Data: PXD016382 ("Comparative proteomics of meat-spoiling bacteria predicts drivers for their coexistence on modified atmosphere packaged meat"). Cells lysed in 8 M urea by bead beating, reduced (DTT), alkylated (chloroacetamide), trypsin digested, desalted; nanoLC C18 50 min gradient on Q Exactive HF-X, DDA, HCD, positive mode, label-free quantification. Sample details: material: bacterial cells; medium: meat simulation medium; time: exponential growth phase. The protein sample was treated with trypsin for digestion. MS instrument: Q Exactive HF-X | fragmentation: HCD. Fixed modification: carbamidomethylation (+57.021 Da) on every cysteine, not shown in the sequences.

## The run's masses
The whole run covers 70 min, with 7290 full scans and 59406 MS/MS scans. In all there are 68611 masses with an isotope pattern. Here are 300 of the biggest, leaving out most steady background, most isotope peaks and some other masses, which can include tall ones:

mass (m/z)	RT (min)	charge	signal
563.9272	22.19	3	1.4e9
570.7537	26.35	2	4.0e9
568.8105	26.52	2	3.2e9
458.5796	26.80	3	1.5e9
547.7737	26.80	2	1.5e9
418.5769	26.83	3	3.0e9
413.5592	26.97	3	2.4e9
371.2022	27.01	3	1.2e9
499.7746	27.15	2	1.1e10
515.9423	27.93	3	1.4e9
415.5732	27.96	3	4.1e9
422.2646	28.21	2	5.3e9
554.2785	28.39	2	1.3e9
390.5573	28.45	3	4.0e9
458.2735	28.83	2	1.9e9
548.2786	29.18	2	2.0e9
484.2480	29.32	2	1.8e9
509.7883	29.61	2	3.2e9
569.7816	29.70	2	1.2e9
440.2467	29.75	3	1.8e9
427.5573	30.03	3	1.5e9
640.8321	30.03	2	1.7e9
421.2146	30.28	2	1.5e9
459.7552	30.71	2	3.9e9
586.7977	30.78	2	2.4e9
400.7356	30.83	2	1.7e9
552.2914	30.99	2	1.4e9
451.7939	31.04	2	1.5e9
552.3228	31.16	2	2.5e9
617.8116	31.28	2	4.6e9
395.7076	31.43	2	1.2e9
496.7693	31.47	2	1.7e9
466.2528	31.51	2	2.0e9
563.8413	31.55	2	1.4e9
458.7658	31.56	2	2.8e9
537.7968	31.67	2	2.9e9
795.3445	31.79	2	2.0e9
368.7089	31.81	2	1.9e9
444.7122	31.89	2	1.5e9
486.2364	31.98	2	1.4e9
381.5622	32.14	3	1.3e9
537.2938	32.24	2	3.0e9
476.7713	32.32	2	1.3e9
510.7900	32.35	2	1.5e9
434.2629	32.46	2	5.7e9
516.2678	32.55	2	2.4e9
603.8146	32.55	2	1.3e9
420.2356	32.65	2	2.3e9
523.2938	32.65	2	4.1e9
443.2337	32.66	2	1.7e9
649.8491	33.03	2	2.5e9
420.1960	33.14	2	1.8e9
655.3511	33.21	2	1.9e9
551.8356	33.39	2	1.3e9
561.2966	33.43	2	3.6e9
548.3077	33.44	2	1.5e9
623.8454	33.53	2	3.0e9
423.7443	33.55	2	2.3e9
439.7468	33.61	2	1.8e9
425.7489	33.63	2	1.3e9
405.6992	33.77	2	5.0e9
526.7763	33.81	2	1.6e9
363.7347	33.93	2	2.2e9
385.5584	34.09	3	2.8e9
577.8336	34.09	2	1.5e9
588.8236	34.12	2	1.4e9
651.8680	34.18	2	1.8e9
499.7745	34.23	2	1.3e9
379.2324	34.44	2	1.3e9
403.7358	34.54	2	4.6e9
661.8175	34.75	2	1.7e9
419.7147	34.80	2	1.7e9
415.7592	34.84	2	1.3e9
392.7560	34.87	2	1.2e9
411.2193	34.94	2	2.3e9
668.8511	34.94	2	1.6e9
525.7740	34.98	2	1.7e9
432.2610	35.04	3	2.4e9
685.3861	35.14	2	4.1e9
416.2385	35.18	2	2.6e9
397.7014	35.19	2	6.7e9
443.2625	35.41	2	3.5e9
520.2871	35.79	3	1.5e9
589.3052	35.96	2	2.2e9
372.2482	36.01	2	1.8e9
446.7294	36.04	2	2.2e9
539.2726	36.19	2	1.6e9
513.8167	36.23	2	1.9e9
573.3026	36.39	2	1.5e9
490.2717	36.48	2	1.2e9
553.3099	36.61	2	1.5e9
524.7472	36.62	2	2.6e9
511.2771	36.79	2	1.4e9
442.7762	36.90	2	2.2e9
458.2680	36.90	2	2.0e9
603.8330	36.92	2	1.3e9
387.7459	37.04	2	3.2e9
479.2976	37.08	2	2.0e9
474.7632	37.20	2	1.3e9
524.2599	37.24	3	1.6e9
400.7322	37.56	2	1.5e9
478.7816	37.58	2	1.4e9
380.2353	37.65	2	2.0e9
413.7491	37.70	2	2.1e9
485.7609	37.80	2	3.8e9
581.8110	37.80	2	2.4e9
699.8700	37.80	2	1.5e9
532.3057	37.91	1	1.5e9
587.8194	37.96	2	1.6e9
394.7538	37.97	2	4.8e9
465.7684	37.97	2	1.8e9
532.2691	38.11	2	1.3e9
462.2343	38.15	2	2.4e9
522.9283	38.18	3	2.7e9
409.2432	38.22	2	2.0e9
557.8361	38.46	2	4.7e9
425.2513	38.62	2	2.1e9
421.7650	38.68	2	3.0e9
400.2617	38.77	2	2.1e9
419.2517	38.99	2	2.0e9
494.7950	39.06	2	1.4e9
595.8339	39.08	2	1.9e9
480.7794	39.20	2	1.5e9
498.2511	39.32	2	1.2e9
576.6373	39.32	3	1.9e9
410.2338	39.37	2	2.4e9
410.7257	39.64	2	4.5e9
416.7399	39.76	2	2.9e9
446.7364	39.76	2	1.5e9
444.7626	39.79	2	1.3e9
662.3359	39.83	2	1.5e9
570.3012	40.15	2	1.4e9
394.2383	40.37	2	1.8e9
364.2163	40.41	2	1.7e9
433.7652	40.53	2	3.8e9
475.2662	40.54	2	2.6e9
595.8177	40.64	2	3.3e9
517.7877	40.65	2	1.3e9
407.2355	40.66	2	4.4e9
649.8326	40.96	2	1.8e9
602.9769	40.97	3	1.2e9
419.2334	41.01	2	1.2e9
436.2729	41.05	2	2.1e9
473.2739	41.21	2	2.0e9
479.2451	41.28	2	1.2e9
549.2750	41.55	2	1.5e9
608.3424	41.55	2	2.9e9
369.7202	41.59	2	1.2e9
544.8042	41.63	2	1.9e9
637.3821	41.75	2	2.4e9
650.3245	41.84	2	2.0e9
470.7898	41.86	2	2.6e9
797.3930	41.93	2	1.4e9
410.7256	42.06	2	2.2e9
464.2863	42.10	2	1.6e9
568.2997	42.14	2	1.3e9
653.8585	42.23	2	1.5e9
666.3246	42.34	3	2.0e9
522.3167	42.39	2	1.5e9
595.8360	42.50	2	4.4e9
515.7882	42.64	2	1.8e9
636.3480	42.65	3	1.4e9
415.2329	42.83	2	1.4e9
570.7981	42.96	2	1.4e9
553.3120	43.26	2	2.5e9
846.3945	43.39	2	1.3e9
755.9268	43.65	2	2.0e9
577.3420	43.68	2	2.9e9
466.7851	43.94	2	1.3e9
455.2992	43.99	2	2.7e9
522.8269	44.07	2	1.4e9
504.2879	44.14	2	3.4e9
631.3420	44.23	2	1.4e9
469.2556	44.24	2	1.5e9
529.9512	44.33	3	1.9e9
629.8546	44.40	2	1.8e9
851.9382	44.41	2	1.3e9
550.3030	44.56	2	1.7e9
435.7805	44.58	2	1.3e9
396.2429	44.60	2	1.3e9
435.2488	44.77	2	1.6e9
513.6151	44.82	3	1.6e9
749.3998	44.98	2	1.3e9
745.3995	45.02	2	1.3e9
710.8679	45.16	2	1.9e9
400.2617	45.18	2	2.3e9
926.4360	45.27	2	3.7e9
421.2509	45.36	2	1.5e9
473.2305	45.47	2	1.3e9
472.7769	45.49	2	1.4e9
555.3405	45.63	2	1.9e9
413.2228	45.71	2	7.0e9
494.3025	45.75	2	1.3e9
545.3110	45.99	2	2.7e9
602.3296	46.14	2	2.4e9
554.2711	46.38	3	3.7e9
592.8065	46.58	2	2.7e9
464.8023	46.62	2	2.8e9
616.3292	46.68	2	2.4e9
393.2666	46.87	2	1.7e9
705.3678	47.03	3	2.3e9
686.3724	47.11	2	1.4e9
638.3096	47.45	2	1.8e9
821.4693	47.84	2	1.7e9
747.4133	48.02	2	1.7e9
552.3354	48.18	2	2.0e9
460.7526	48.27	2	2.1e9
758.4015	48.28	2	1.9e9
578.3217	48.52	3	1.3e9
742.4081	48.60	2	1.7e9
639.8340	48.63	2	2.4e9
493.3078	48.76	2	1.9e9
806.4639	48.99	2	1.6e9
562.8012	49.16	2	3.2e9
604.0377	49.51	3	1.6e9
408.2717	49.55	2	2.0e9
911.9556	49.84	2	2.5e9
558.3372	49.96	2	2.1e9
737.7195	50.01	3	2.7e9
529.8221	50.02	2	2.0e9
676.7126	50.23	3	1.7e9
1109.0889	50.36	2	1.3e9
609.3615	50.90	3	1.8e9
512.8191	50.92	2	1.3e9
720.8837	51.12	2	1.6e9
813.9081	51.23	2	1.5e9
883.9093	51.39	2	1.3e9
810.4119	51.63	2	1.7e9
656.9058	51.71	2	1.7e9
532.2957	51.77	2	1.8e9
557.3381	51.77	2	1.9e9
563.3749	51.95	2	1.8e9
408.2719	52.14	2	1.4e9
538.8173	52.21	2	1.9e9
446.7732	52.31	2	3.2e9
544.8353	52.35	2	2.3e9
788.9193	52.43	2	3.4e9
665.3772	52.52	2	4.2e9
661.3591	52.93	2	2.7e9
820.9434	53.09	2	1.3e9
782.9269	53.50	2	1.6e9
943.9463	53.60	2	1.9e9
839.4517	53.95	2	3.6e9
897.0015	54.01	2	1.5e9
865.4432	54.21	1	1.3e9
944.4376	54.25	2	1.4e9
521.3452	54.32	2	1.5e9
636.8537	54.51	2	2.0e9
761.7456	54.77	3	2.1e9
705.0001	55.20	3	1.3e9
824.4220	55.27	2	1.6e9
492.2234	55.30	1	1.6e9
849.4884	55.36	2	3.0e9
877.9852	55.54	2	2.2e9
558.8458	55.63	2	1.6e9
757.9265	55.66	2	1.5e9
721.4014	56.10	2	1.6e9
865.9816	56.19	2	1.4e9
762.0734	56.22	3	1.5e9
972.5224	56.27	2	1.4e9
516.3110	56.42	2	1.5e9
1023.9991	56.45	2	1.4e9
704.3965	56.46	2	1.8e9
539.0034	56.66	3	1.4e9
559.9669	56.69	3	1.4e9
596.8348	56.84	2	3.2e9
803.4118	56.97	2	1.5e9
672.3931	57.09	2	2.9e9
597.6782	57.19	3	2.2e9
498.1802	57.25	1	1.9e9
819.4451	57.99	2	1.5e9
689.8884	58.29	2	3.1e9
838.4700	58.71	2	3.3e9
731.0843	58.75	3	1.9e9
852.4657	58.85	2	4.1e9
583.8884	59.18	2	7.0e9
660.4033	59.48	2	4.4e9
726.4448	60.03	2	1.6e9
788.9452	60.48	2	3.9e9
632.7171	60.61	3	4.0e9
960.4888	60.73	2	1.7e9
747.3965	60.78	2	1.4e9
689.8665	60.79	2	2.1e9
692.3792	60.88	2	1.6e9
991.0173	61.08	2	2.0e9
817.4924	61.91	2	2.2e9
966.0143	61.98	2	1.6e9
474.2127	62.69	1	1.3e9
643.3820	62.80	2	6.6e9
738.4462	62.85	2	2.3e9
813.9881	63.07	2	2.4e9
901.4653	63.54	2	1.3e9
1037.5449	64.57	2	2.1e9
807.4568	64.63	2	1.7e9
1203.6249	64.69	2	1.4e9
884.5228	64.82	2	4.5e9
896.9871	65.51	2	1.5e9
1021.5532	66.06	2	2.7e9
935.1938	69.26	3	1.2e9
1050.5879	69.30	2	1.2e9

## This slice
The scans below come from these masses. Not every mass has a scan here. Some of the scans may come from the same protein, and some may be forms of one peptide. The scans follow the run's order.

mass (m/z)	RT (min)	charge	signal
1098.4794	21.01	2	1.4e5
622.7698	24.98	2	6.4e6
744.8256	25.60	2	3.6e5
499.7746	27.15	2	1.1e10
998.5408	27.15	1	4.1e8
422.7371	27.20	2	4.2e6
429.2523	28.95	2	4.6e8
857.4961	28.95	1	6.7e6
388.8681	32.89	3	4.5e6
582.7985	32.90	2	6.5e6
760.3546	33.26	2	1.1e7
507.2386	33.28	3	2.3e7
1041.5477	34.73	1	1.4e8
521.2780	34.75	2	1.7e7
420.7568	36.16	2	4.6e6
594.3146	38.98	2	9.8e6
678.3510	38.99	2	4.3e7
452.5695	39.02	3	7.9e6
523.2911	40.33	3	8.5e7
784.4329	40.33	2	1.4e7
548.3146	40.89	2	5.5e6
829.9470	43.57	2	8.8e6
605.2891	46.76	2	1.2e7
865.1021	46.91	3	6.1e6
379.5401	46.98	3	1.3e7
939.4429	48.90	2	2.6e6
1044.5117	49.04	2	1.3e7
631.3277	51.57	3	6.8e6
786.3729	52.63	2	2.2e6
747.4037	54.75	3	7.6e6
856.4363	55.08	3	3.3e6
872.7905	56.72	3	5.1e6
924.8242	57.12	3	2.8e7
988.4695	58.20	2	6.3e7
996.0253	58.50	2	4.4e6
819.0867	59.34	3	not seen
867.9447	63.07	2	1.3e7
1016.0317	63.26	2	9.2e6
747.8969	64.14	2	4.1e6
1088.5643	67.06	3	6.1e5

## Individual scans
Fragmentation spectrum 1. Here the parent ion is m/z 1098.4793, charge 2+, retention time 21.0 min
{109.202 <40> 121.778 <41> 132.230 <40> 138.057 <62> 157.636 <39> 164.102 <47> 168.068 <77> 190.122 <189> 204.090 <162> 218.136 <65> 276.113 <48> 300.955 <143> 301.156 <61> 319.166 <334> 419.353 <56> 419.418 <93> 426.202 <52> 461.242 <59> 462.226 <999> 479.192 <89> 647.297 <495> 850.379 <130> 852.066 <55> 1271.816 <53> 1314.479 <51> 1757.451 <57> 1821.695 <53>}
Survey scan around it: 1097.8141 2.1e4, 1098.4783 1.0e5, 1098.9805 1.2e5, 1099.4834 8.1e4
Fragment matches: none
Leading candidate: no reliable match

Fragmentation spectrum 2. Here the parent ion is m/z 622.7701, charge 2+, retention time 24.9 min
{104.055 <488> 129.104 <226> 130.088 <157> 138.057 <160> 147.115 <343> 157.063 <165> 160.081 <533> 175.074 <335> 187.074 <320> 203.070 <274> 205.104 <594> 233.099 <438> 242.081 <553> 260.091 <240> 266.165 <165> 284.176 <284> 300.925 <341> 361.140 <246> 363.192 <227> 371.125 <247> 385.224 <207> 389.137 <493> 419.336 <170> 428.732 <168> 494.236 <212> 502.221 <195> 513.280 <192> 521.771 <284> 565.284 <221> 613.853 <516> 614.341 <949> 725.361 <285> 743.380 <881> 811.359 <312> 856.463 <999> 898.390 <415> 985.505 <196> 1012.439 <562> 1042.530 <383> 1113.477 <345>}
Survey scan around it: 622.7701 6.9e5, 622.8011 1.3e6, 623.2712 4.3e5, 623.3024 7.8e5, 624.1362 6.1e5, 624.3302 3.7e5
Fragment matches:
- 147.12: y1
- 363.19: y3
- 494.24: y4
- 811.36: y7
- 898.39: y8
- 1012.44: y9
- 1113.48: y10
- 233.10: b2
- 129.10: y1-H2O
- 130.09: y1-NH3
- 205.10: a2
- 104.06: imm. M
Leading candidate: MTNSSTEMTDK
Conf.: secure, 99%

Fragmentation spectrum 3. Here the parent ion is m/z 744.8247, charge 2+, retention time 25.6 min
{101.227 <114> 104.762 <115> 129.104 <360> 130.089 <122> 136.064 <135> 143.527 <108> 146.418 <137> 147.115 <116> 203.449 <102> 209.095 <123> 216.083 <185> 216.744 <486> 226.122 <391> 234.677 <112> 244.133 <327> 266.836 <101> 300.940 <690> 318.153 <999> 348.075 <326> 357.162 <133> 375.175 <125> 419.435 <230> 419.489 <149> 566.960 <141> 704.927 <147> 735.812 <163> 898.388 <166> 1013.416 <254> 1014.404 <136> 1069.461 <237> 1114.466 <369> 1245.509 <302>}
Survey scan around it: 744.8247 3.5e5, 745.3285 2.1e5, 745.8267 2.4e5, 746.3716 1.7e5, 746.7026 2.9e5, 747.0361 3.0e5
Fragment matches:
- 147.12: y1
- 898.39: y8
- 1013.42: y9
- 1114.47: y10
- 1245.51: y11
- 244.13: b2
- 375.18: b3
- 129.10: y1-H2O
- 130.09: y1-NH3
- 226.12: b2-H2O
- 357.16: b3-H2O
- 735.81: precursor-H2O++
Leading candidate: DKMTN[Deamidated]SSTEMTDK
Conf.: probable, 90%

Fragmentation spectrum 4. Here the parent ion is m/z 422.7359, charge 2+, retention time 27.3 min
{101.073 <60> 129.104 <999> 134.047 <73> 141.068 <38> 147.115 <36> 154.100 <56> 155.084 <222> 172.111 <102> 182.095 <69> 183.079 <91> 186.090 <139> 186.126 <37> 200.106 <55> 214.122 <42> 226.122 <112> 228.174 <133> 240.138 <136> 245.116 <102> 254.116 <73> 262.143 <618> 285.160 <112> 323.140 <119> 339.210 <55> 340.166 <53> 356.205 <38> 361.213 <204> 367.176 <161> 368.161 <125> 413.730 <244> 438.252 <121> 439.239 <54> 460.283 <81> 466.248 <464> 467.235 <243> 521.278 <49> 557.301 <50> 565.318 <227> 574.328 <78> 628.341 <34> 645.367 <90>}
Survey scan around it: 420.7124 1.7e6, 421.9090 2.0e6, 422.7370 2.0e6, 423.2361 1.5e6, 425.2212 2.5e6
Fragment matches:
- 134.05: y1
- 262.14: y2
- 361.21: y3
- 460.28: y4
- 574.33: y5
- 645.37: y6
- 200.11: b2
- 245.12: y2-NH3
- 557.30: y5-NH3
- 628.34: y6-NH3
- 182.10: b2-H2O
- 183.08: b2-NH3
- 254.12: b3-NH3
- 367.18: b4-H2O
- 368.16: b4-NH3
- 466.25: b5-H2O
- 467.24: b5-NH3
- 565.32: b6-H2O
- 101.07: a1
- 172.11: a2
- 413.73: precursor-H2O++
- 186.09: internal-AN
- 186.13: internal-NV-CO
- 214.12: internal-NV
- 228.17: internal-VK
- 285.16: internal-ANV
Leading candidate: QAANVVKD
Conf.: secure, 99%

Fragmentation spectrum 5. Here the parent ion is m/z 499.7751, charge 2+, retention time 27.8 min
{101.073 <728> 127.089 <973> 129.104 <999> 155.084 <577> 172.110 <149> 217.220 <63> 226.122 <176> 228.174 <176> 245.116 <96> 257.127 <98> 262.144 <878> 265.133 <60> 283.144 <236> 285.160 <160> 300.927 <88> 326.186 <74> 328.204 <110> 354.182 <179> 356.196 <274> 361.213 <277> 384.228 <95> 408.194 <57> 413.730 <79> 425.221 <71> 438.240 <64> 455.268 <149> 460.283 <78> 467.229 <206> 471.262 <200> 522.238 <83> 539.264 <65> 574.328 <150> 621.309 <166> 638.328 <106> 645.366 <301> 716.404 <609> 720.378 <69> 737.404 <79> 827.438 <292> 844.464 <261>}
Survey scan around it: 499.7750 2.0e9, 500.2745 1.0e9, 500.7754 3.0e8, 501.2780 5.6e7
Compared with scan 4, the neutral mass is about 154.08 Da heavier. The peaks in common include scan 4's y2, y3, y4, y5 and y6. Shifted by that mass: that scan's b2 to 354.18 (b4 here).
Fragment matches:
- 262.14: y2
- 361.21: y3
- 460.28: y4
- 574.33: y5
- 645.37: y6
- 716.40: y7
- 844.46: y8
- 471.26: y9++
- 155.08: b2
- 283.14: b3
- 354.18: b4
- 425.22: b5
- 539.26: b6
- 737.40: b8
- 245.12: y2-NH3
- 827.44: y8-NH3
- 413.73: y8-H2O++
- 265.13: b3-H2O
- 408.19: b5-NH3
- 522.24: b6-NH3
- 621.31: b7-NH3
- 720.38: b8-NH3
- 127.09: a2
- 326.19: a4
- 226.12: internal-PQ
- 228.17: internal-VK
- 257.13: internal-AAN
- 285.16: internal-ANV
- 356.20: internal-AANV
- 384.23: internal-ANVV
- 101.07: imm. Q
Leading candidate: GPQAANVVKD
Conf.: secure, 99%

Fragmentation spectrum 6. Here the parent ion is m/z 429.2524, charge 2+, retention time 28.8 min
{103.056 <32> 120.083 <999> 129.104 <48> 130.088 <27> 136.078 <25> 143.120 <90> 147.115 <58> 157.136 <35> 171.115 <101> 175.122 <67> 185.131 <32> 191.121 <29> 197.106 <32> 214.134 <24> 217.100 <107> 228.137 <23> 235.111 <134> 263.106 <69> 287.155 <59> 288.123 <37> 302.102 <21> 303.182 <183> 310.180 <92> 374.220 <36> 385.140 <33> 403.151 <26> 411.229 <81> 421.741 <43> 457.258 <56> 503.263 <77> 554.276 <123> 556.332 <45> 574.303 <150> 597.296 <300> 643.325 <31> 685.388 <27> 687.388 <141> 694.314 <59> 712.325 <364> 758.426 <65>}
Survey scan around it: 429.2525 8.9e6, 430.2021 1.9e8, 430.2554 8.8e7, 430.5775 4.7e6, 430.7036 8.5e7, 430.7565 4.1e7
Fragment matches:
- 175.12: y1
- 303.18: y2
- 374.22: y3
- 503.26: y4
- 574.30: y5
- 687.39: y6
- 758.43: y7
- 171.12: b2
- 143.12: a2
Leading candidate: VALAEAQR
Conf.: secure, 99%

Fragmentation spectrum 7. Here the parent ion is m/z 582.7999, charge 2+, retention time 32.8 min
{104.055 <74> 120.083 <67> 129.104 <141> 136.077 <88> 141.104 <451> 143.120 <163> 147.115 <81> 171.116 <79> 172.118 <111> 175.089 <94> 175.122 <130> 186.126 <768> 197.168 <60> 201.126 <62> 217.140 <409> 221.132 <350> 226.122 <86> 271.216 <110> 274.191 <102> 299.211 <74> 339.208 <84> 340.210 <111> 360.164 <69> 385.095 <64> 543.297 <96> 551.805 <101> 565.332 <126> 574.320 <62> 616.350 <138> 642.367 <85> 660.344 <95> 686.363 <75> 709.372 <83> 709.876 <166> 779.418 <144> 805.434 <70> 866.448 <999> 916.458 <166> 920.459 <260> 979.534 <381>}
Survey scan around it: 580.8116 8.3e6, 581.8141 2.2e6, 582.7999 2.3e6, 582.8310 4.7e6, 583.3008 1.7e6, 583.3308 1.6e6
Fragment matches:
- 147.12: y1
- 543.30: y5
- 642.37: y6
- 805.43: y7
- 920.46: y8
- 360.16: b3
- 129.10: y1-H2O
- 201.13: y2-NH3
- 217.14: a2
- 104.06: imm. M
- 136.08: imm. Y
Leading candidate: MIDYVSTHAK
Conf.: secure, 99%

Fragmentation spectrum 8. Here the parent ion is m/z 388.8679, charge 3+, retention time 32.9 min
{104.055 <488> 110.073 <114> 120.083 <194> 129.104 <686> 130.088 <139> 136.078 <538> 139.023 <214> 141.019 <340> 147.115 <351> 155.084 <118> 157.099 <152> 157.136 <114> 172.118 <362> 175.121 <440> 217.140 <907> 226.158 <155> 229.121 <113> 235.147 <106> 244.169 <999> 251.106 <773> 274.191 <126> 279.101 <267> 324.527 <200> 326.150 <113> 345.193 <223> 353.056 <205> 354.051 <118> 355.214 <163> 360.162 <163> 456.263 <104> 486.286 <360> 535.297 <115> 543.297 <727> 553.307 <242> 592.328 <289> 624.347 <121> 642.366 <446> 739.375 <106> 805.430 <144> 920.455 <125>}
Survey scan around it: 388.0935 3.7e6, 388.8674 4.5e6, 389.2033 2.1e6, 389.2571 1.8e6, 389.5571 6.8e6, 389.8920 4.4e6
The same neutral mass as scan 7, in a different charge state and at about the same time. Shared peaks include that scan's b3, y1, y5, y6, y7 and y8.
Fragment matches:
- 147.12: y1
- 355.21: y3
- 456.26: y4
- 543.30: y5
- 642.37: y6
- 805.43: y7
- 920.46: y8
- 360.16: b3
- 129.10: y1-H2O
- 130.09: y1-NH3
- 217.14: a2
- 326.15: internal-STH
- 104.06: imm. M
- 110.07: imm. H
- 136.08: imm. Y
Leading candidate: MIDYVSTHAK
Conf.: secure, 99%

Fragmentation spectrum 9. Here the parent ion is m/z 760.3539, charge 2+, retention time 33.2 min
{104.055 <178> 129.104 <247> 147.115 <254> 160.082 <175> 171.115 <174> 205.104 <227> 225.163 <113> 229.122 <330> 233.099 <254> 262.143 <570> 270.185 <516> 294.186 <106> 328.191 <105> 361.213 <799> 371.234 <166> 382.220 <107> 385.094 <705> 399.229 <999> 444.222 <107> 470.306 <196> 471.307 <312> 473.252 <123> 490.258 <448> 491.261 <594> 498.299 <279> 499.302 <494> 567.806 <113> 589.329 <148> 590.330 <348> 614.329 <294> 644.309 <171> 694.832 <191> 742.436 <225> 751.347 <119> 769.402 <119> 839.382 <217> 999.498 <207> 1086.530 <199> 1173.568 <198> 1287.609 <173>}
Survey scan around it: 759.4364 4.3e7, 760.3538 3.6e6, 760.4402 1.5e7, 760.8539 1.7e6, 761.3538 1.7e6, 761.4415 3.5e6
Against scan 2, the neutral mass is about 275.17 Da heavier. Recurring here: scan 2's b2 and y1. Shifted by that mass: that scan's y4 to 769.40 (y6 here), y7 to 1086.53 (y9 here), y8 to 1173.57 (y10 here), y9 to 1287.61 (y11 here).
Fragment matches:
- 147.12: y1
- 294.19: y2
- 769.40: y6
- 999.50: y8
- 1086.53: y9
- 1173.57: y10
- 1287.61: y11
- 644.31: y11++
- 694.83: y12++
- 233.10: b2
- 129.10: y1-H2O
- 205.10: a2
- 751.35: precursor-H2O++
- 104.06: imm. M
Leading candidate: MTNSSTEMTDKFK
Conf.: secure, 99%

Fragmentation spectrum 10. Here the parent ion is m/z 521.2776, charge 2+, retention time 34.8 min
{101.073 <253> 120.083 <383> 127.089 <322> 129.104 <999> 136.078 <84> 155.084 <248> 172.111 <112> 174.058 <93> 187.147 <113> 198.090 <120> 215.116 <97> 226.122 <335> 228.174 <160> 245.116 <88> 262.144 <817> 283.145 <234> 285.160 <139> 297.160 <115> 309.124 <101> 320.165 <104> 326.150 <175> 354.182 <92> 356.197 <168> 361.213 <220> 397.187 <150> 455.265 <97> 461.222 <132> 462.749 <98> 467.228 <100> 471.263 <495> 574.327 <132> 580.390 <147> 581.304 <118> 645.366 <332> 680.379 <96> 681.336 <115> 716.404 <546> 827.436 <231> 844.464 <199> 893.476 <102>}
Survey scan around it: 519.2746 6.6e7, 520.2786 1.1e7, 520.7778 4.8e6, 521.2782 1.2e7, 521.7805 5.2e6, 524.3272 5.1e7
Relative to scan 5, the neutral mass is about 43.00 Da heavier. The peaks in common include scan 5's y2, y3, y5, y6, y7, y8 and y9++. Shifted by that mass: scan 5's b2 to 198.09, b3 to 326.15, b4 to 397.19.
Fragment matches:
- 262.14: y2
- 361.21: y3
- 574.33: y5
- 645.37: y6
- 716.40: y7
- 844.46: y8
- 471.26: y9++
- 198.09: b2
- 326.15: b3
- 397.19: b4
- 681.34: b7
- 245.12: y2-NH3
- 827.44: y8-NH3
- 462.75: y9-NH3++
- 309.12: b3-NH3
- 226.12: internal-PQ
- 228.17: internal-VK
- 285.16: internal-ANV
- 297.16: internal-PQA
- 356.20: internal-AANV
- 101.07: imm. Q
Leading candidate: [Carbamyl]-GPQAANVVKD
Conf.: probable, 85%

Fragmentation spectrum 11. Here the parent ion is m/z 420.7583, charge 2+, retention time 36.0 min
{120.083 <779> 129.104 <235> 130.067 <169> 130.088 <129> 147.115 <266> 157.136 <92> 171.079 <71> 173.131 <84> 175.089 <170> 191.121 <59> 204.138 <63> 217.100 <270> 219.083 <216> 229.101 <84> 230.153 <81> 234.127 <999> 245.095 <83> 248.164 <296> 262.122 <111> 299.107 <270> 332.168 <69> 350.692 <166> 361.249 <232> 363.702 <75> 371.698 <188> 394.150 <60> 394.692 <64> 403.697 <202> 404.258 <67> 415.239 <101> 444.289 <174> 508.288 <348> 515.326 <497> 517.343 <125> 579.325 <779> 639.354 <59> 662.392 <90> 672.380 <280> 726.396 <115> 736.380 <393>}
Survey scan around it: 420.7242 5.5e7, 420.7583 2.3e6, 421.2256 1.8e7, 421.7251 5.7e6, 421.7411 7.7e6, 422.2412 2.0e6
Fragment matches:
- 147.12: y1
- 204.14: y2
- 130.09: y1-NH3
- 639.35: y6-NH3
- 157.14: a2
Leading candidate: ALQLPNGK
Conf.: probable, 90%

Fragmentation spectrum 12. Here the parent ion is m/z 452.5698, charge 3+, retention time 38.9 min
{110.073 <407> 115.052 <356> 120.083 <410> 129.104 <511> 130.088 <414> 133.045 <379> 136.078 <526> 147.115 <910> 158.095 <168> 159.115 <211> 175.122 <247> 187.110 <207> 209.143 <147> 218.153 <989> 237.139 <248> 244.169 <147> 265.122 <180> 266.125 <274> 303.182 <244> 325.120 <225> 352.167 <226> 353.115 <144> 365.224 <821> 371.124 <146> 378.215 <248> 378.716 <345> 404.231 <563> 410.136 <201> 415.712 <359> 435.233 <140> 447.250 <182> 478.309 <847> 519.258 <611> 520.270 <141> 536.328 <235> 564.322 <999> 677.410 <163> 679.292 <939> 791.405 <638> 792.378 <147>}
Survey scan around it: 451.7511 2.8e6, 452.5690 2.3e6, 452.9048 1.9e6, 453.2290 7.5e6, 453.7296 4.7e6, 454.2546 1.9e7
Fragment matches:
- 175.12: y1
- 303.18: y3
- 404.23: y4
- 519.26: y5
- 679.29: y6
- 792.38: y7
- 237.14: b2
- 352.17: b3
- 564.32: b5
- 677.41: b6
- 158.10: y1-NH3
- 209.14: a2
- 536.33: a5
- 110.07: imm. H
- 133.05: imm. C(cam)
Leading candidate: HVDVLICDTAGR
Conf.: secure, 99%

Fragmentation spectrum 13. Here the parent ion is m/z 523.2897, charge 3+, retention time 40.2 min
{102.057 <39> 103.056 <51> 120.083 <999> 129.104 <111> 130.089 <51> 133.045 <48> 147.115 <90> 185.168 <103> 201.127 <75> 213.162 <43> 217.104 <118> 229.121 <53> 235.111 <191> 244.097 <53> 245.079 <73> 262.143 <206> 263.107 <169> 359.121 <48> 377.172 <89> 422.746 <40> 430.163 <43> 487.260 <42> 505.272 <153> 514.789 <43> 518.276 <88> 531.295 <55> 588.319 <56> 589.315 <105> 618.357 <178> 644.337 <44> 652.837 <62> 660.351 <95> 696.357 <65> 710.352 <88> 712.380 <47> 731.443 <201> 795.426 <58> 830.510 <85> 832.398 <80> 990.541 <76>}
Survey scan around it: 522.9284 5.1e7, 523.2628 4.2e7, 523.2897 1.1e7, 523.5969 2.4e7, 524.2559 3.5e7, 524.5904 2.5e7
Fragment matches:
- 518.28: y5
- 589.32: y6
- 660.35: y7
- 696.36: b6
- 795.43: b7
Leading candidate: PNHYAIVLAAGQGTR
Conf.: probable, 90%
Probably co-isolated: FDENACVIIKDDK (3+, m/z 522.93): y1 147.12, y2 262.14, b2 263.11, y3 377.17, y4 505.27, y5 618.36, y6 731.44, y7 830.51, y8 990.54

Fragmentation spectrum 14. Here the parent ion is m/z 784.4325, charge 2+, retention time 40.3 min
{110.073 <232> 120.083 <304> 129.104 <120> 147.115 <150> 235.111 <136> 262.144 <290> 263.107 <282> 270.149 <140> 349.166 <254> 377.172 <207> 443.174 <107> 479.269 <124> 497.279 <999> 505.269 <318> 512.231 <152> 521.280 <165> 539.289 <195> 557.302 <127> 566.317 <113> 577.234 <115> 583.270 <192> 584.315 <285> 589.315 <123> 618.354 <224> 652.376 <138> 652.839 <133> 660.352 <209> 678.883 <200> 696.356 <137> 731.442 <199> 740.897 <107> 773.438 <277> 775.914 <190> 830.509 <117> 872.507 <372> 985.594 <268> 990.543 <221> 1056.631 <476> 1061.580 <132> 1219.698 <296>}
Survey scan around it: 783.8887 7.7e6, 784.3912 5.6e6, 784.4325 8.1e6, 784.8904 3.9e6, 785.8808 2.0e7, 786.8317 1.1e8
Same neutral mass as scan 13, in a different charge state and at about the same time. Shared peaks include that scan's b6, y6 and y7.
Fragment matches:
- 589.32: y6
- 660.35: y7
- 773.44: y8
- 872.51: y9
- 985.59: y10
- 1056.63: y11
- 1219.70: y12
- 678.88: y13++
- 349.17: b3
- 512.23: b4
- 583.27: b5
- 696.36: b6
- 775.91: precursor-NH3++
- 110.07: imm. H
Leading candidate: PNHYAIVLAAGQGTR
Conf.: secure, 99%
Probably co-isolated: FDENACVIIKDDK (2+, m/z 783.89): y1 147.12, y2 262.14, b2 263.11, y3 377.17, y4 505.27, b5 577.23, y5 618.35, y6 731.44, y7 830.51, y8 990.54, y9 1061.58

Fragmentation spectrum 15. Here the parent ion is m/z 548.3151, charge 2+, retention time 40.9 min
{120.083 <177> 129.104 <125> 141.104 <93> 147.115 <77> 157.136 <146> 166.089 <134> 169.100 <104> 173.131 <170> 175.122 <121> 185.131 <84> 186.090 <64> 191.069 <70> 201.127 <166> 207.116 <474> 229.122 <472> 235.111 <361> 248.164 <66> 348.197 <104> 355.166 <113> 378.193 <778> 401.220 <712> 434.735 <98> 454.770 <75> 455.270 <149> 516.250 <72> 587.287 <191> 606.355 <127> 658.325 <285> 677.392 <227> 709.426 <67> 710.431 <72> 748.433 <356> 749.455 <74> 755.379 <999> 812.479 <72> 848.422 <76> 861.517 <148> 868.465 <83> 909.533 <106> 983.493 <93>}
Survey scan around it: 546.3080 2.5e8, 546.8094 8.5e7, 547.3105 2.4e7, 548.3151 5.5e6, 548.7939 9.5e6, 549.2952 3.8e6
Fragment matches:
- 147.12: y1
- 248.16: y2
- 606.36: y6
- 677.39: y7
- 748.43: y8
- 861.52: y9
- 235.11: b2
- 348.20: b3
- 129.10: y1-H2O
- 401.22: b4-H2O
- 207.12: a2
- 120.08: imm. F
Leading candidate: SFIAAGSTITK
Conf.: secure, 99%

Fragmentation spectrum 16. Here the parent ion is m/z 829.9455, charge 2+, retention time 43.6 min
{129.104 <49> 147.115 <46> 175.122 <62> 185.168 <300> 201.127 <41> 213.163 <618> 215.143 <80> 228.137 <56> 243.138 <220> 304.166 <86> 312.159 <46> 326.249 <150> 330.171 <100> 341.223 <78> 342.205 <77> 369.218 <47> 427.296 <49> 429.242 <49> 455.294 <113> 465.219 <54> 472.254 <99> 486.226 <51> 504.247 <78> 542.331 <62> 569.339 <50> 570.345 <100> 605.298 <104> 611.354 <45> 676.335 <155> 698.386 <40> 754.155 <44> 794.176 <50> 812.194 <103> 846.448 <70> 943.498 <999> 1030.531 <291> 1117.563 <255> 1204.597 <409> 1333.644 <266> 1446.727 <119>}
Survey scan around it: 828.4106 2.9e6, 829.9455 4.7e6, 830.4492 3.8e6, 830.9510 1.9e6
Fragment matches:
- 175.12: y1
- 304.17: y2
- 504.25: y4
- 605.30: y5
- 676.34: y6
- 846.45: y8
- 943.50: y9
- 472.25: y9++
- 1030.53: y10
- 1117.56: y11
- 1204.60: y12
- 1333.64: y13
- 1446.73: y14
- 213.16: b2
- 326.25: b3
- 455.29: b4
- 542.33: b5
- 611.35: b6-H2O
- 698.39: b7-H2O
- 185.17: a2
- 427.30: a4
- 215.14: internal-IE-CO
- 243.14: internal-IE
- 312.16: internal-IES-H2O
- 330.17: internal-IES
- 342.21: internal-VIE
- 429.24: internal-VIES
Leading candidate: LVIESSSPGLATAEER
Conf.: secure, 99%

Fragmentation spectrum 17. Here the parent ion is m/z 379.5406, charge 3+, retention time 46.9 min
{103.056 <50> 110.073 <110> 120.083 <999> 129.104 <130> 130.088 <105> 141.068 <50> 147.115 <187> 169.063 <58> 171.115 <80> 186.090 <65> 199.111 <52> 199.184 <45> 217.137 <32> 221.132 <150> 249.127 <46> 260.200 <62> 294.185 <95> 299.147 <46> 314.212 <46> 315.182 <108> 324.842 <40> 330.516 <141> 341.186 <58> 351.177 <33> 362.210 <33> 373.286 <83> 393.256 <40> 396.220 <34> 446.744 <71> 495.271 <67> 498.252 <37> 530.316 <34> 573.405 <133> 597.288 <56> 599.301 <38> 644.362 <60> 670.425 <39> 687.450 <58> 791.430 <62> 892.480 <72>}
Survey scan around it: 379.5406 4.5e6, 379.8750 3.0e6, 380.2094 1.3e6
Fragment matches:
- 147.12: y1
- 294.19: y2
- 393.26: y3
- 530.32: y4
- 644.36: y5
- 791.43: y6
- 396.22: y6++
- 892.48: y7
- 446.74: y7++
- 495.27: y8++
- 330.52: y8+++
- 129.10: y1-H2O
- 130.09: y1-NH3
- 217.14: a2
- 171.12: internal-PT-CO
- 199.11: internal-PT
- 221.13: internal-TF-CO
- 249.13: internal-TF
- 498.25: internal-FNHV
- 597.29: internal-PTFNH
- 110.07: imm. H
- 120.08: imm. F
Leading candidate: FPTFNHVFK
Conf.: secure, 99%

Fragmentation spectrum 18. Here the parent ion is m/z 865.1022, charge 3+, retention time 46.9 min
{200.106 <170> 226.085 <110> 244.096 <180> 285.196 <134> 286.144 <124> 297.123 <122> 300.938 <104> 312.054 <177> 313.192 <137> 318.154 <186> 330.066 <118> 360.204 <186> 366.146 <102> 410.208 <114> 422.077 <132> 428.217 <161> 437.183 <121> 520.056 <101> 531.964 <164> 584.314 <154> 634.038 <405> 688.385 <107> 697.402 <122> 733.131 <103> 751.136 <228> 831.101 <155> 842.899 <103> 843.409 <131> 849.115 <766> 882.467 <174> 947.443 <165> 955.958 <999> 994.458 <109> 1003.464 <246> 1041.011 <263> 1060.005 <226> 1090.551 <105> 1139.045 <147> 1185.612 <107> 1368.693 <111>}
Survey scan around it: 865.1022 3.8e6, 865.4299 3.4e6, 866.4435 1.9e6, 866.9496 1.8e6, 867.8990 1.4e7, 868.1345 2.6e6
Fragment matches:
- 360.20: y4
- 688.39: y7
- 882.47: y9
- 1368.69: y14
- 200.11: b3
- 313.19: b4
- 428.22: b5
- 584.31: b7
- 697.40: b8
- 410.21: b5-H2O
- 285.20: a4
Leading candidate: AAGLDVGLPVGQM[Oxidation]GNSEVGHTNIGAGR
Conf.: favoured, 75%
Alternatives: AAGLDVGLP[Oxidation]VGQMGNSEVGHTNIGAGR [outside chance, 10%]
Too few site-determining ions to place the modification firmly.

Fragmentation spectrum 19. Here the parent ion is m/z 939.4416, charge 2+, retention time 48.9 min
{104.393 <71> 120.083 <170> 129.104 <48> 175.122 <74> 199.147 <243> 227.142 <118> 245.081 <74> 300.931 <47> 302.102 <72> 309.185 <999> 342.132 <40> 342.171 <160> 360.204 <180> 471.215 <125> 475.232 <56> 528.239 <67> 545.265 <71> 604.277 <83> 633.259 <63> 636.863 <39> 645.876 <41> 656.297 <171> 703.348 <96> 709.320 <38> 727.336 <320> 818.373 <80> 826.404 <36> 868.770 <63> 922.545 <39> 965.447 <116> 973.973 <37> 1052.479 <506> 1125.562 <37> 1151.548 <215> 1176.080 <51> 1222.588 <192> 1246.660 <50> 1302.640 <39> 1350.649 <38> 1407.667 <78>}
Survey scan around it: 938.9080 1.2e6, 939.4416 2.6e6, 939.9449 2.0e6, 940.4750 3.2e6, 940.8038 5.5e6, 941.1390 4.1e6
Fragment matches:
- 175.12: y1
- 360.20: y3
- 475.23: y4
- 604.28: y5
- 703.35: y6
- 818.37: y7
- 965.45: y8
- 1052.48: y9
- 1151.55: y10
- 1222.59: y11
- 1350.65: y12
- 1407.67: y13
- 227.14: b2
- 342.17: b3
- 471.22: b4
- 528.24: b5
- 656.30: b6
- 727.34: b7
- 826.40: b8
- 709.32: b7-H2O
- 199.15: a2
- 245.08: internal-DE
- 302.10: internal-DEG
- 120.08: imm. F
Leading candidate: [Delta:H(2)C(2)]-SLDEGQAVSFDVEDGQR
Conf.: probable, 90%

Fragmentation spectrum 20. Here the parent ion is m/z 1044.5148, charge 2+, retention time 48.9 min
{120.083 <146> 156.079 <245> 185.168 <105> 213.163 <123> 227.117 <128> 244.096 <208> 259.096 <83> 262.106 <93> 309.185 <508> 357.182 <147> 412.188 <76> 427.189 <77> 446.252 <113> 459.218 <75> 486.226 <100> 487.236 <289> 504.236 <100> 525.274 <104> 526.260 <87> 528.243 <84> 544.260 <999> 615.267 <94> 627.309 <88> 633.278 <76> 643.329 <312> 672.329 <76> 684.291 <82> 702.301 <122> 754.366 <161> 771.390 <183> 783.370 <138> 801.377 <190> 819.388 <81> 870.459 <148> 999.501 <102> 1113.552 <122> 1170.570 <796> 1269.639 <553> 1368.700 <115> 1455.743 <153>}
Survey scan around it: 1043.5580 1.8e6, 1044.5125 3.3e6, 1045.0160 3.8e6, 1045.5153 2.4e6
Fragment matches:
- 156.08: y1
- 227.12: y2
- 487.24: y4
- 544.26: y5
- 643.33: y6
- 771.39: y7
- 870.46: y8
- 999.50: y9
- 1113.55: y10
- 1170.57: y11
- 1269.64: y12
- 1368.70: y13
- 1455.74: y14
- 262.11: b3
- 504.24: b5
- 633.28: b6
- 819.39: b8
- 754.37: y7-NH3
- 244.10: b3-H2O
- 357.18: b4-H2O
- 486.23: b5-H2O
- 615.27: b6-H2O
- 702.30: b7-H2O
- 801.38: b8-H2O
- 259.10: internal-EE
- 459.22: internal-SIEE
Leading candidate: SSSIEESVVGNEVQVGPYAH
Conf.: secure, 99%

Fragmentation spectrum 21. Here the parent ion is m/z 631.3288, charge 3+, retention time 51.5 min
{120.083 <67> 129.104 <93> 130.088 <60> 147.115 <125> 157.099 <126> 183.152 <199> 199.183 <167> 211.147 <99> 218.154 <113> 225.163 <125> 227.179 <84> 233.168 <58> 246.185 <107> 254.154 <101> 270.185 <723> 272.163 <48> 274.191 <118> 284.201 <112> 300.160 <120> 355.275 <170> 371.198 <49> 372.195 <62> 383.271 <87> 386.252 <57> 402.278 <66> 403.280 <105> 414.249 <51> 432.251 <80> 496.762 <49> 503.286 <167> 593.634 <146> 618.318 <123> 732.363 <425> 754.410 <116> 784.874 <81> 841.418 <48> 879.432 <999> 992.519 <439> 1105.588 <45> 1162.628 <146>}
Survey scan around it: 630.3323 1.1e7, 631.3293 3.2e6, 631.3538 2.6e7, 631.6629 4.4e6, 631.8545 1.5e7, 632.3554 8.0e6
Fragment matches:
- 147.12: y1
- 784.87: y13++
- 841.42: y14++
- 211.15: b2
- 130.09: y1-NH3
- 183.15: a2
Leading candidate: IPIEGLLNYHDSYTEK
Conf.: uncertain, 60%

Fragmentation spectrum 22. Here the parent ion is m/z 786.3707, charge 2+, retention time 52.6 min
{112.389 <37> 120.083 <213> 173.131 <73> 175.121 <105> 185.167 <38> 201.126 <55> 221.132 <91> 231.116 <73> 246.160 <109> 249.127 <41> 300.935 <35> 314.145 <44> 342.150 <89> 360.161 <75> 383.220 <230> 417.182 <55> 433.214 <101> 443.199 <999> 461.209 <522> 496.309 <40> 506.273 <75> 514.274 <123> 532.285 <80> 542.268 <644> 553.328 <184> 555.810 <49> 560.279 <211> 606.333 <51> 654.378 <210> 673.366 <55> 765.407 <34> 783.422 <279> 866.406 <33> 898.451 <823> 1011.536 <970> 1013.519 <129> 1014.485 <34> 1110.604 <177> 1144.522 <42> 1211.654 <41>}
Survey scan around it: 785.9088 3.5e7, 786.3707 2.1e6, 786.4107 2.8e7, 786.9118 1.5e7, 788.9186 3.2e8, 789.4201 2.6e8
Fragment matches:
- 175.12: y1
- 246.16: y2
- 866.41: y7
- 1144.52: y9
- 120.08: imm. F
Leading candidate: TPDLMFEYAEQAR as its M+1 isotope
Conf.: outside chance, 25%

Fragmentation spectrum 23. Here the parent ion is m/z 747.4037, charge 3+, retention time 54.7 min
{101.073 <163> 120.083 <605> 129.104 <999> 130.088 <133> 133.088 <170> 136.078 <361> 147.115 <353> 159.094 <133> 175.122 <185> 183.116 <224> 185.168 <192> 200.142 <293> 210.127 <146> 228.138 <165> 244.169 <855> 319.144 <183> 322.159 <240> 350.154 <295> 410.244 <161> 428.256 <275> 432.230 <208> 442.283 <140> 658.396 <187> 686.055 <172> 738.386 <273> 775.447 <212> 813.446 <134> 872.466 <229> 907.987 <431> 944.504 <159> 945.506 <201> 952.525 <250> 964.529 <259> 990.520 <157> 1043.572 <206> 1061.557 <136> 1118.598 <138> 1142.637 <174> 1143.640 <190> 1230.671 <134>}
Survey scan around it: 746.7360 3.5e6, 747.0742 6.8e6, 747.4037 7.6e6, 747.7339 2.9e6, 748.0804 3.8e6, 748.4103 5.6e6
Fragment matches: none
Leading candidate: no peptide assigned

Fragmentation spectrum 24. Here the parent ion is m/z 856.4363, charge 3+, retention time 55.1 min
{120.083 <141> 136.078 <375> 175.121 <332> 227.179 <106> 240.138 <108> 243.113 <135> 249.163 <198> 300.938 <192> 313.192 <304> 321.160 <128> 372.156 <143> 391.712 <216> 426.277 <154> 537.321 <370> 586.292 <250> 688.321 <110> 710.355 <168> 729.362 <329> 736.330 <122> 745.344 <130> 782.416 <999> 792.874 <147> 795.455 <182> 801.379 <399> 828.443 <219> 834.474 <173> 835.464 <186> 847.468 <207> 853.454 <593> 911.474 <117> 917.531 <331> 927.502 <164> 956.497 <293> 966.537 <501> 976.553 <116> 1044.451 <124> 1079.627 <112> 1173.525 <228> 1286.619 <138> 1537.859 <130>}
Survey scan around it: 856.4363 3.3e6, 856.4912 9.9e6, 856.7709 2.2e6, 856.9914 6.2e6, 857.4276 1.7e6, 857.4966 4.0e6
Fragment matches:
- 243.11: y2
- 372.16: y3
- 586.29: y5
- 782.42: y7
- 391.71: y7++
- 853.45: y8
- 966.54: y9
- 1079.63: y10
- 710.36: b7
- 956.50: b9
- 801.38: b15++
- 736.33: b14-NH3++
- 792.87: b15-NH3++
- 227.18: internal-LL
- 120.08: imm. F
Leading candidate: TSIGDHVFVGCNSNLLAPVTIESH
Conf.: probable, 90%

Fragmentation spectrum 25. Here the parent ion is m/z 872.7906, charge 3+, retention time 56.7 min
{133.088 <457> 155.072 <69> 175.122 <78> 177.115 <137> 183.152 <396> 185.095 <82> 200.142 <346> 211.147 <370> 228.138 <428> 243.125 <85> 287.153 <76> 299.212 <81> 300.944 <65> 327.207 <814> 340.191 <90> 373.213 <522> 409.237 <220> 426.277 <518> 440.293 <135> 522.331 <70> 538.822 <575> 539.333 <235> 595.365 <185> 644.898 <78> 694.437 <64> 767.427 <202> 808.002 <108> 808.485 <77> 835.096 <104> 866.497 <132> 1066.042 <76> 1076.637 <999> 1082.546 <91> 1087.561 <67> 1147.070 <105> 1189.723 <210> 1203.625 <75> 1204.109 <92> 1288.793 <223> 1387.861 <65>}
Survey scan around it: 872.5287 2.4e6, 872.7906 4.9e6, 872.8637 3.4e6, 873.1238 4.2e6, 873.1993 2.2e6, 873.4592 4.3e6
Fragment matches:
- 373.21: y4
- 1082.55: y19++
- 1147.07: y20++
- 211.15: b2
- 183.15: a2
Leading candidate: IPIEGLLNYHDSYTEKLEQPSGL
Conf.: uncertain, 60%

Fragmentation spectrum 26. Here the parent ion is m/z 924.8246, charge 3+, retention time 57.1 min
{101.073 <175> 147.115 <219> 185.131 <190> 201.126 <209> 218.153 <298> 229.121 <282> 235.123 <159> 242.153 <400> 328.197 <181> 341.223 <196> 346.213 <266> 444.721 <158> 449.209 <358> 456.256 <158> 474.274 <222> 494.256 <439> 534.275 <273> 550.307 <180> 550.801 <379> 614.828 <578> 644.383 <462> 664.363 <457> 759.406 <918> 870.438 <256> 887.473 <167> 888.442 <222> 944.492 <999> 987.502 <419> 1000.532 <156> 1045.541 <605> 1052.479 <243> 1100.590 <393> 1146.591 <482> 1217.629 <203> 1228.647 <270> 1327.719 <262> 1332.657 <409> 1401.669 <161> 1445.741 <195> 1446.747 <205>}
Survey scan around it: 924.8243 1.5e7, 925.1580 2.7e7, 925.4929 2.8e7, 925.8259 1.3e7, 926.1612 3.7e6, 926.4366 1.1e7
Fragment matches:
- 147.12: y1
- 218.15: y2
- 346.21: y3
- 474.27: y4
- 644.38: y6
- 759.41: y7
- 887.47: y8
- 944.49: y9
- 1045.54: y10
- 1146.59: y11
- 1217.63: y12
- 1332.66: y13
- 1445.74: y14
- 229.12: b2
- 534.28: b5
- 888.44: b8
- 444.72: b8++
- 987.50: b9
- 494.26: b9++
- 1100.59: b10
- 550.80: b10++
- 1228.65: b11
- 614.83: b11++
- 1327.72: b12
- 664.36: b12++
- 870.44: y8-NH3
- 201.13: a2
- 235.12: internal-PH
- 242.15: internal-LQ
- 341.22: internal-VLQ
- 101.07: imm. Q
- 1446.75: y14 13C
Leading candidate: EVPHAPQEVLQVIDATTGQN[Deamidated]GLQQAK
Conf.: secure, 98%

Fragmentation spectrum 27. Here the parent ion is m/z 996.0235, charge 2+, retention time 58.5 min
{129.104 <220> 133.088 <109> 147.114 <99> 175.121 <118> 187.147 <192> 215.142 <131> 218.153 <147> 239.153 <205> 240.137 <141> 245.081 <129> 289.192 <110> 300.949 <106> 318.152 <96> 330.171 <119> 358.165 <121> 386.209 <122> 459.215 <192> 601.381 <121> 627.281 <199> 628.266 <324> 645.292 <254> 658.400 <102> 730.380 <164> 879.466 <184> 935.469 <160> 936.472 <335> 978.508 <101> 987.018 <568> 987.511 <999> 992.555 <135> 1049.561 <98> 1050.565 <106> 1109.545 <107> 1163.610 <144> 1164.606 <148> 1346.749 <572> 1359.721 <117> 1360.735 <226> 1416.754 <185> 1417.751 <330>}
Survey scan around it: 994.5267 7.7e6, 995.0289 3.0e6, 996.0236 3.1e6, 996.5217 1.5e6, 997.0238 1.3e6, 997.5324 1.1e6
Fragment matches:
- 147.11: y1
- 218.15: y2
- 289.19: y3
- 601.38: y6
- 879.47: y8
- 992.56: y9
- 1346.75: y13
- 386.21: b3
- 645.29: b6
- 129.10: y1-H2O
- 239.15: b2-H2O
- 240.14: b2-NH3
- 627.28: b6-H2O
- 628.27: b6-NH3
- 987.02: precursor-H2O++
- 987.51: precursor-NH3++
Leading candidate: QKEGSDPASVIYDALQAAK
Conf.: probable, 90%

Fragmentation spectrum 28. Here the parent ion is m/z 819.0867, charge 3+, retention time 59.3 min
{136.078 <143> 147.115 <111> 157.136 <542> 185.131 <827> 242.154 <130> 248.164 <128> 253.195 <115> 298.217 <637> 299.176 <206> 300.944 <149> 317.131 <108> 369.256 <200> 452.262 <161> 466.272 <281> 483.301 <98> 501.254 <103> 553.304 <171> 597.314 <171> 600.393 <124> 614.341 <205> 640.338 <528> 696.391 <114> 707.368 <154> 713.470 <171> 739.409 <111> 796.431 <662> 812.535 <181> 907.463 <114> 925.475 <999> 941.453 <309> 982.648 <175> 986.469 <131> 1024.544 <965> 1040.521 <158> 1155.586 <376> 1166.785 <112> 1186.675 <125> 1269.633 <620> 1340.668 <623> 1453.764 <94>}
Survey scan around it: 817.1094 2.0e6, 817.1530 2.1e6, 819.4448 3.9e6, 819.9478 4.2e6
Fragment matches: none
Leading candidate: unknown

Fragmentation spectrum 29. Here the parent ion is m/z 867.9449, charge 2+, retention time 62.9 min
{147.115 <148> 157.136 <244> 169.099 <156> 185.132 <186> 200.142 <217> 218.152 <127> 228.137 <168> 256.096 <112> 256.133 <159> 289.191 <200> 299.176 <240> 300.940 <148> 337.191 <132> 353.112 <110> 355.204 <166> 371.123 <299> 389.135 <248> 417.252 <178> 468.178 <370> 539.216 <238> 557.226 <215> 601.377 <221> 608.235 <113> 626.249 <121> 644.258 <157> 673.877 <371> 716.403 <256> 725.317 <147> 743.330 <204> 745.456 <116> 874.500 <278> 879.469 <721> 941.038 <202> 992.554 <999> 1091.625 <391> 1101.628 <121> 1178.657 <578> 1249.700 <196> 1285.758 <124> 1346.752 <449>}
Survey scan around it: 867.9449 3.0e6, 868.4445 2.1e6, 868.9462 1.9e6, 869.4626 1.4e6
Relative to scan 27, this peptide measures about 256.16 Da lighter. The peaks in common include scan 27's y1, y2, y3, y6, y8, y9 and y13. Moved by the same mass: that scan's b6 to 389.14 (b4 here).
Fragment matches:
- 147.12: y1
- 218.15: y2
- 289.19: y3
- 417.25: y4
- 601.38: y6
- 716.40: y7
- 879.47: y8
- 992.55: y9
- 1091.63: y10
- 1178.66: y11
- 1249.70: y12
- 1346.75: y13
- 673.88: y13++
- 389.14: b4
- 557.23: b6
- 644.26: b7
- 743.33: b8
- 200.14: y2-H2O
- 256.10: b3-H2O
- 371.12: b4-H2O
- 468.18: b5-H2O
- 539.22: b6-H2O
- 626.25: b7-H2O
- 725.32: b8-H2O
- 157.14: internal-AL-CO
- 169.10: internal-PA
- 185.13: internal-AL
- 256.13: internal-PAS
- 355.20: internal-PASV
Leading candidate: EGSDPASVIYDALQAAK
Conf.: secure, 99%

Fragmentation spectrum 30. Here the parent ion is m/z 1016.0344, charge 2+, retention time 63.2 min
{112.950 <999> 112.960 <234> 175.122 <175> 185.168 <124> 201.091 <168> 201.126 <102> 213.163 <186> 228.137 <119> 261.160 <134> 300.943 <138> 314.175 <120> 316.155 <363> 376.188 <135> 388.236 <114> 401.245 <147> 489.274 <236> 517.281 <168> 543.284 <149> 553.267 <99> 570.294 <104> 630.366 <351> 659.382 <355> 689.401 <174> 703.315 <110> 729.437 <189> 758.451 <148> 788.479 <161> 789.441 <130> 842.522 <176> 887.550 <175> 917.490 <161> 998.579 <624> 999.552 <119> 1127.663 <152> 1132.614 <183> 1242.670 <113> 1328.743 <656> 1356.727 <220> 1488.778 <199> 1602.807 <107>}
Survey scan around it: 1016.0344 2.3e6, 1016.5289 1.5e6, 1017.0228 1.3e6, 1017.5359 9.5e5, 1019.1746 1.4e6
Fragment matches:
- 261.16: y2
- 376.19: y3
- 489.27: y4
- 659.38: y6
- 758.45: y7
- 1132.61: y10
- 1328.74: y12
- 1488.78: y13
- 1602.81: y14
- 201.13: b2
- 316.16: b3
- 543.28: b5
- 703.32: b6
Leading candidate: LSDINCPVTCIVGLLDNK
Conf.: secure, 99%
Probably co-isolated: AEIETMNDGDILVLENVR (2+, m/z 1016.02): y1 175.12, b2 201.09, b3 314.18, y3 388.24, y4 517.28, y5 630.37, y6 729.44, y7 842.52, y10 1127.66, y12 1356.73

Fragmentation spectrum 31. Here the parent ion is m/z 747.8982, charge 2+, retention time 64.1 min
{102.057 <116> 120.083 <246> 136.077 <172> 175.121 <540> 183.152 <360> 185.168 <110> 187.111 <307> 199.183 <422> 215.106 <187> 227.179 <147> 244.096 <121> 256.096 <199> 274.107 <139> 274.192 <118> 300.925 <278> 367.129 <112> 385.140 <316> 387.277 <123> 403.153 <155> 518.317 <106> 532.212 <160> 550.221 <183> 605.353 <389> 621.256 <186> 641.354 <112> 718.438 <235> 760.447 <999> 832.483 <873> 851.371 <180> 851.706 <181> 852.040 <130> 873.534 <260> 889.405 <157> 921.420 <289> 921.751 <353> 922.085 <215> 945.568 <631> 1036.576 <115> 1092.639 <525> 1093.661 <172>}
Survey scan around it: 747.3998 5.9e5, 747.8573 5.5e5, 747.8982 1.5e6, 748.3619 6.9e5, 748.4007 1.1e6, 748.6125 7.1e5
Fragment matches:
- 175.12: y1
- 274.19: y2
- 387.28: y3
- 518.32: y4
- 605.35: y5
- 718.44: y6
- 832.48: y7
- 945.57: y8
- 1092.64: y9
- 274.11: b3
- 403.15: b4
- 550.22: b5
- 256.10: b3-H2O
- 385.14: b4-H2O
- 532.21: b5-H2O
- 102.06: imm. E
- 120.08: imm. F
Leading candidate: N[Deamidated]GTEFINLSMIVR
Conf.: secure, 98%

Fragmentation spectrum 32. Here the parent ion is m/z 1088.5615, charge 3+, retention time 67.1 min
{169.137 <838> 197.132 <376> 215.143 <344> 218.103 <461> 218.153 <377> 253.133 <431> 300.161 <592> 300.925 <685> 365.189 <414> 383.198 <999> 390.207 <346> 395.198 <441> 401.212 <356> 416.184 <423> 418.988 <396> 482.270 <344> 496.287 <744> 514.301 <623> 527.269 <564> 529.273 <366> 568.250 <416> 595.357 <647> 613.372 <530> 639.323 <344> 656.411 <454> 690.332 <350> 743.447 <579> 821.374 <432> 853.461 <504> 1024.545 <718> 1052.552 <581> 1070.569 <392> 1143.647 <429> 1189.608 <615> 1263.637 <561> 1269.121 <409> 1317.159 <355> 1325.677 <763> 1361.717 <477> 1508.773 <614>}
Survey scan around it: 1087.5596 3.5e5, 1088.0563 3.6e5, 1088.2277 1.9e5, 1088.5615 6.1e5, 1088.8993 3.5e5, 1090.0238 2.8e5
Fragment matches:
- 390.21: y3
- 527.27: y4
- 690.33: y5
- 821.37: y6
- 1052.55: y18++
- 1269.12: y22++
- 300.16: b3
- 401.21: b4
- 514.30: b5
- 1317.16: y23-NH3++
- 383.20: b4-H2O
- 496.29: b5-H2O
- 595.36: b6-H2O
Leading candidate: EGITLVLCGDTPLLTSDTLSELIMYHNEK as its M+1 isotope
Conf.: uncertain, 60%

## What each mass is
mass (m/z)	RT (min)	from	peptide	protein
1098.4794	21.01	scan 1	unknown	-
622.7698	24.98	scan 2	MTNSSTEMTDK	ftsY
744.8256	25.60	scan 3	DKMTN[Deamidated]SSTEMTDK	ftsY
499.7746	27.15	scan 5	GPQAANVVKD	cspC
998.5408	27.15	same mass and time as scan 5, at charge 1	GPQAANVVKD	cspC
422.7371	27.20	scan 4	QAANVVKD	cspC
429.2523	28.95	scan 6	VALAEAQR	glmU
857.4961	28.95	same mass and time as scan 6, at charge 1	VALAEAQR	glmU
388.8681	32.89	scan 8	MIDYVSTHAK	NLPA lipoprotein (A0A1D2L278)
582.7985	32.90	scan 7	MIDYVSTHAK	NLPA lipoprotein (A0A1D2L278)
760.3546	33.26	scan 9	MTNSSTEMTDKFK	ftsY
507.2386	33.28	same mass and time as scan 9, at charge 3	MTNSSTEMTDKFK	ftsY
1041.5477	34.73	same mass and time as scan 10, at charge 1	[Carbamyl]-GPQAANVVKD	cspC
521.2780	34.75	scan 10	[Carbamyl]-GPQAANVVKD	cspC
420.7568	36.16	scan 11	ALQLPNGK	DUF669 domain-containing protein (A0A291C159)
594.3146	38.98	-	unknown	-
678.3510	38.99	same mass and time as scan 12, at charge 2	HVDVLICDTAGR	ftsY
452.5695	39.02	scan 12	HVDVLICDTAGR	ftsY
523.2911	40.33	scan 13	PNHYAIVLAAGQGTR	glmU
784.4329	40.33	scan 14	PNHYAIVLAAGQGTR	glmU
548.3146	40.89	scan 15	SFIAAGSTITK	glmU
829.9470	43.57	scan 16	LVIESSSPGLATAEER	menH
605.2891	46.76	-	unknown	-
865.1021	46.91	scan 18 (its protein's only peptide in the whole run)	AAGLDVGLPVGQM[Oxidation]GNSEVGHTNIGAGR (site uncertain)	gpmI (rests on one peptide)
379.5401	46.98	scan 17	FPTFNHVFK	DUF669 domain-containing protein (A0A291C159)
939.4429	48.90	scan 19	[Delta:H(2)C(2)]-SLDEGQAVSFDVEDGQR	cspC
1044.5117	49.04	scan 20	SSSIEESVVGNEVQVGPYAH	glmU
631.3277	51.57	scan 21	IPIEGLLNYHDSYTEK (uncertain)	NLPA lipoprotein (A0A1D2L278), if the peptide is right
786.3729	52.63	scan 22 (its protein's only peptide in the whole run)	TPDLMFEYAEQAR as its M+1 isotope (only a guess)	purE, if the peptide is right (rests on one peptide)
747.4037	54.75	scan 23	unknown	-
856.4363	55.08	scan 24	TSIGDHVFVGCNSNLLAPVTIESH	glmU
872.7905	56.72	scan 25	IPIEGLLNYHDSYTEKLEQPSGL (uncertain)	NLPA lipoprotein (A0A1D2L278), if the peptide is right
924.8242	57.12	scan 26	EVPHAPQEVLQVIDATTGQN[Deamidated]GLQQAK	ftsY
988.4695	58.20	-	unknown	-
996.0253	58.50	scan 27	QKEGSDPASVIYDALQAAK	ftsY
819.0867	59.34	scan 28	unknown	-
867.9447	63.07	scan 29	EGSDPASVIYDALQAAK	ftsY
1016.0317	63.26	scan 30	LSDINCPVTCIVGLLDNK	menH
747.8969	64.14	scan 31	N[Deamidated]GTEFINLSMIVR	DUF669 domain-containing protein (A0A291C159)
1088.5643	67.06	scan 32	EGITLVLCGDTPLLTSDTLSELIMYHNEK as its M+1 isotope (uncertain)	glmU, if the peptide is right

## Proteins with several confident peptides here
- Scans 2, 3, 9, 12, 26, 27 and 29: 7 peptides of Signal recognition particle receptor FtsY (ftsY, A0A1D2KXM9). These scans cover residues 9-23, 181-199, 202-213 and 234-259 of its 330 residues.
- Scans 4, 5, 10 and 19: 3 peptides of Cold-shock protein (cspC, A0A1D2KNC0). These scans cover residues 40-66 of its 66 residues.
- Scans 6, 13, 14, 15, 20 and 24: 5 peptides of Bifunctional protein GlmU (glmU, A0A1D2LGS4). These scans cover residues 2-16, 231-238, 312-331 and 395-429 of its 458 residues. Scan 32 may belong here too.
- Scans 11, 17 and 31: 3 peptides of DUF669 domain-containing protein (CNY62_02560, A0A291C159). These scans cover residues 33-45, 81-88 and 134-142 of its 168 residues.
- Scans 16 and 30: 2 peptides of Putative 2-succinyl-6-hydroxy-2,4-cyclohexadiene-1-carboxylate synthase (menH, A0A291BZY6). These scans cover residues 114-129 and 206-223 of its 268 residues.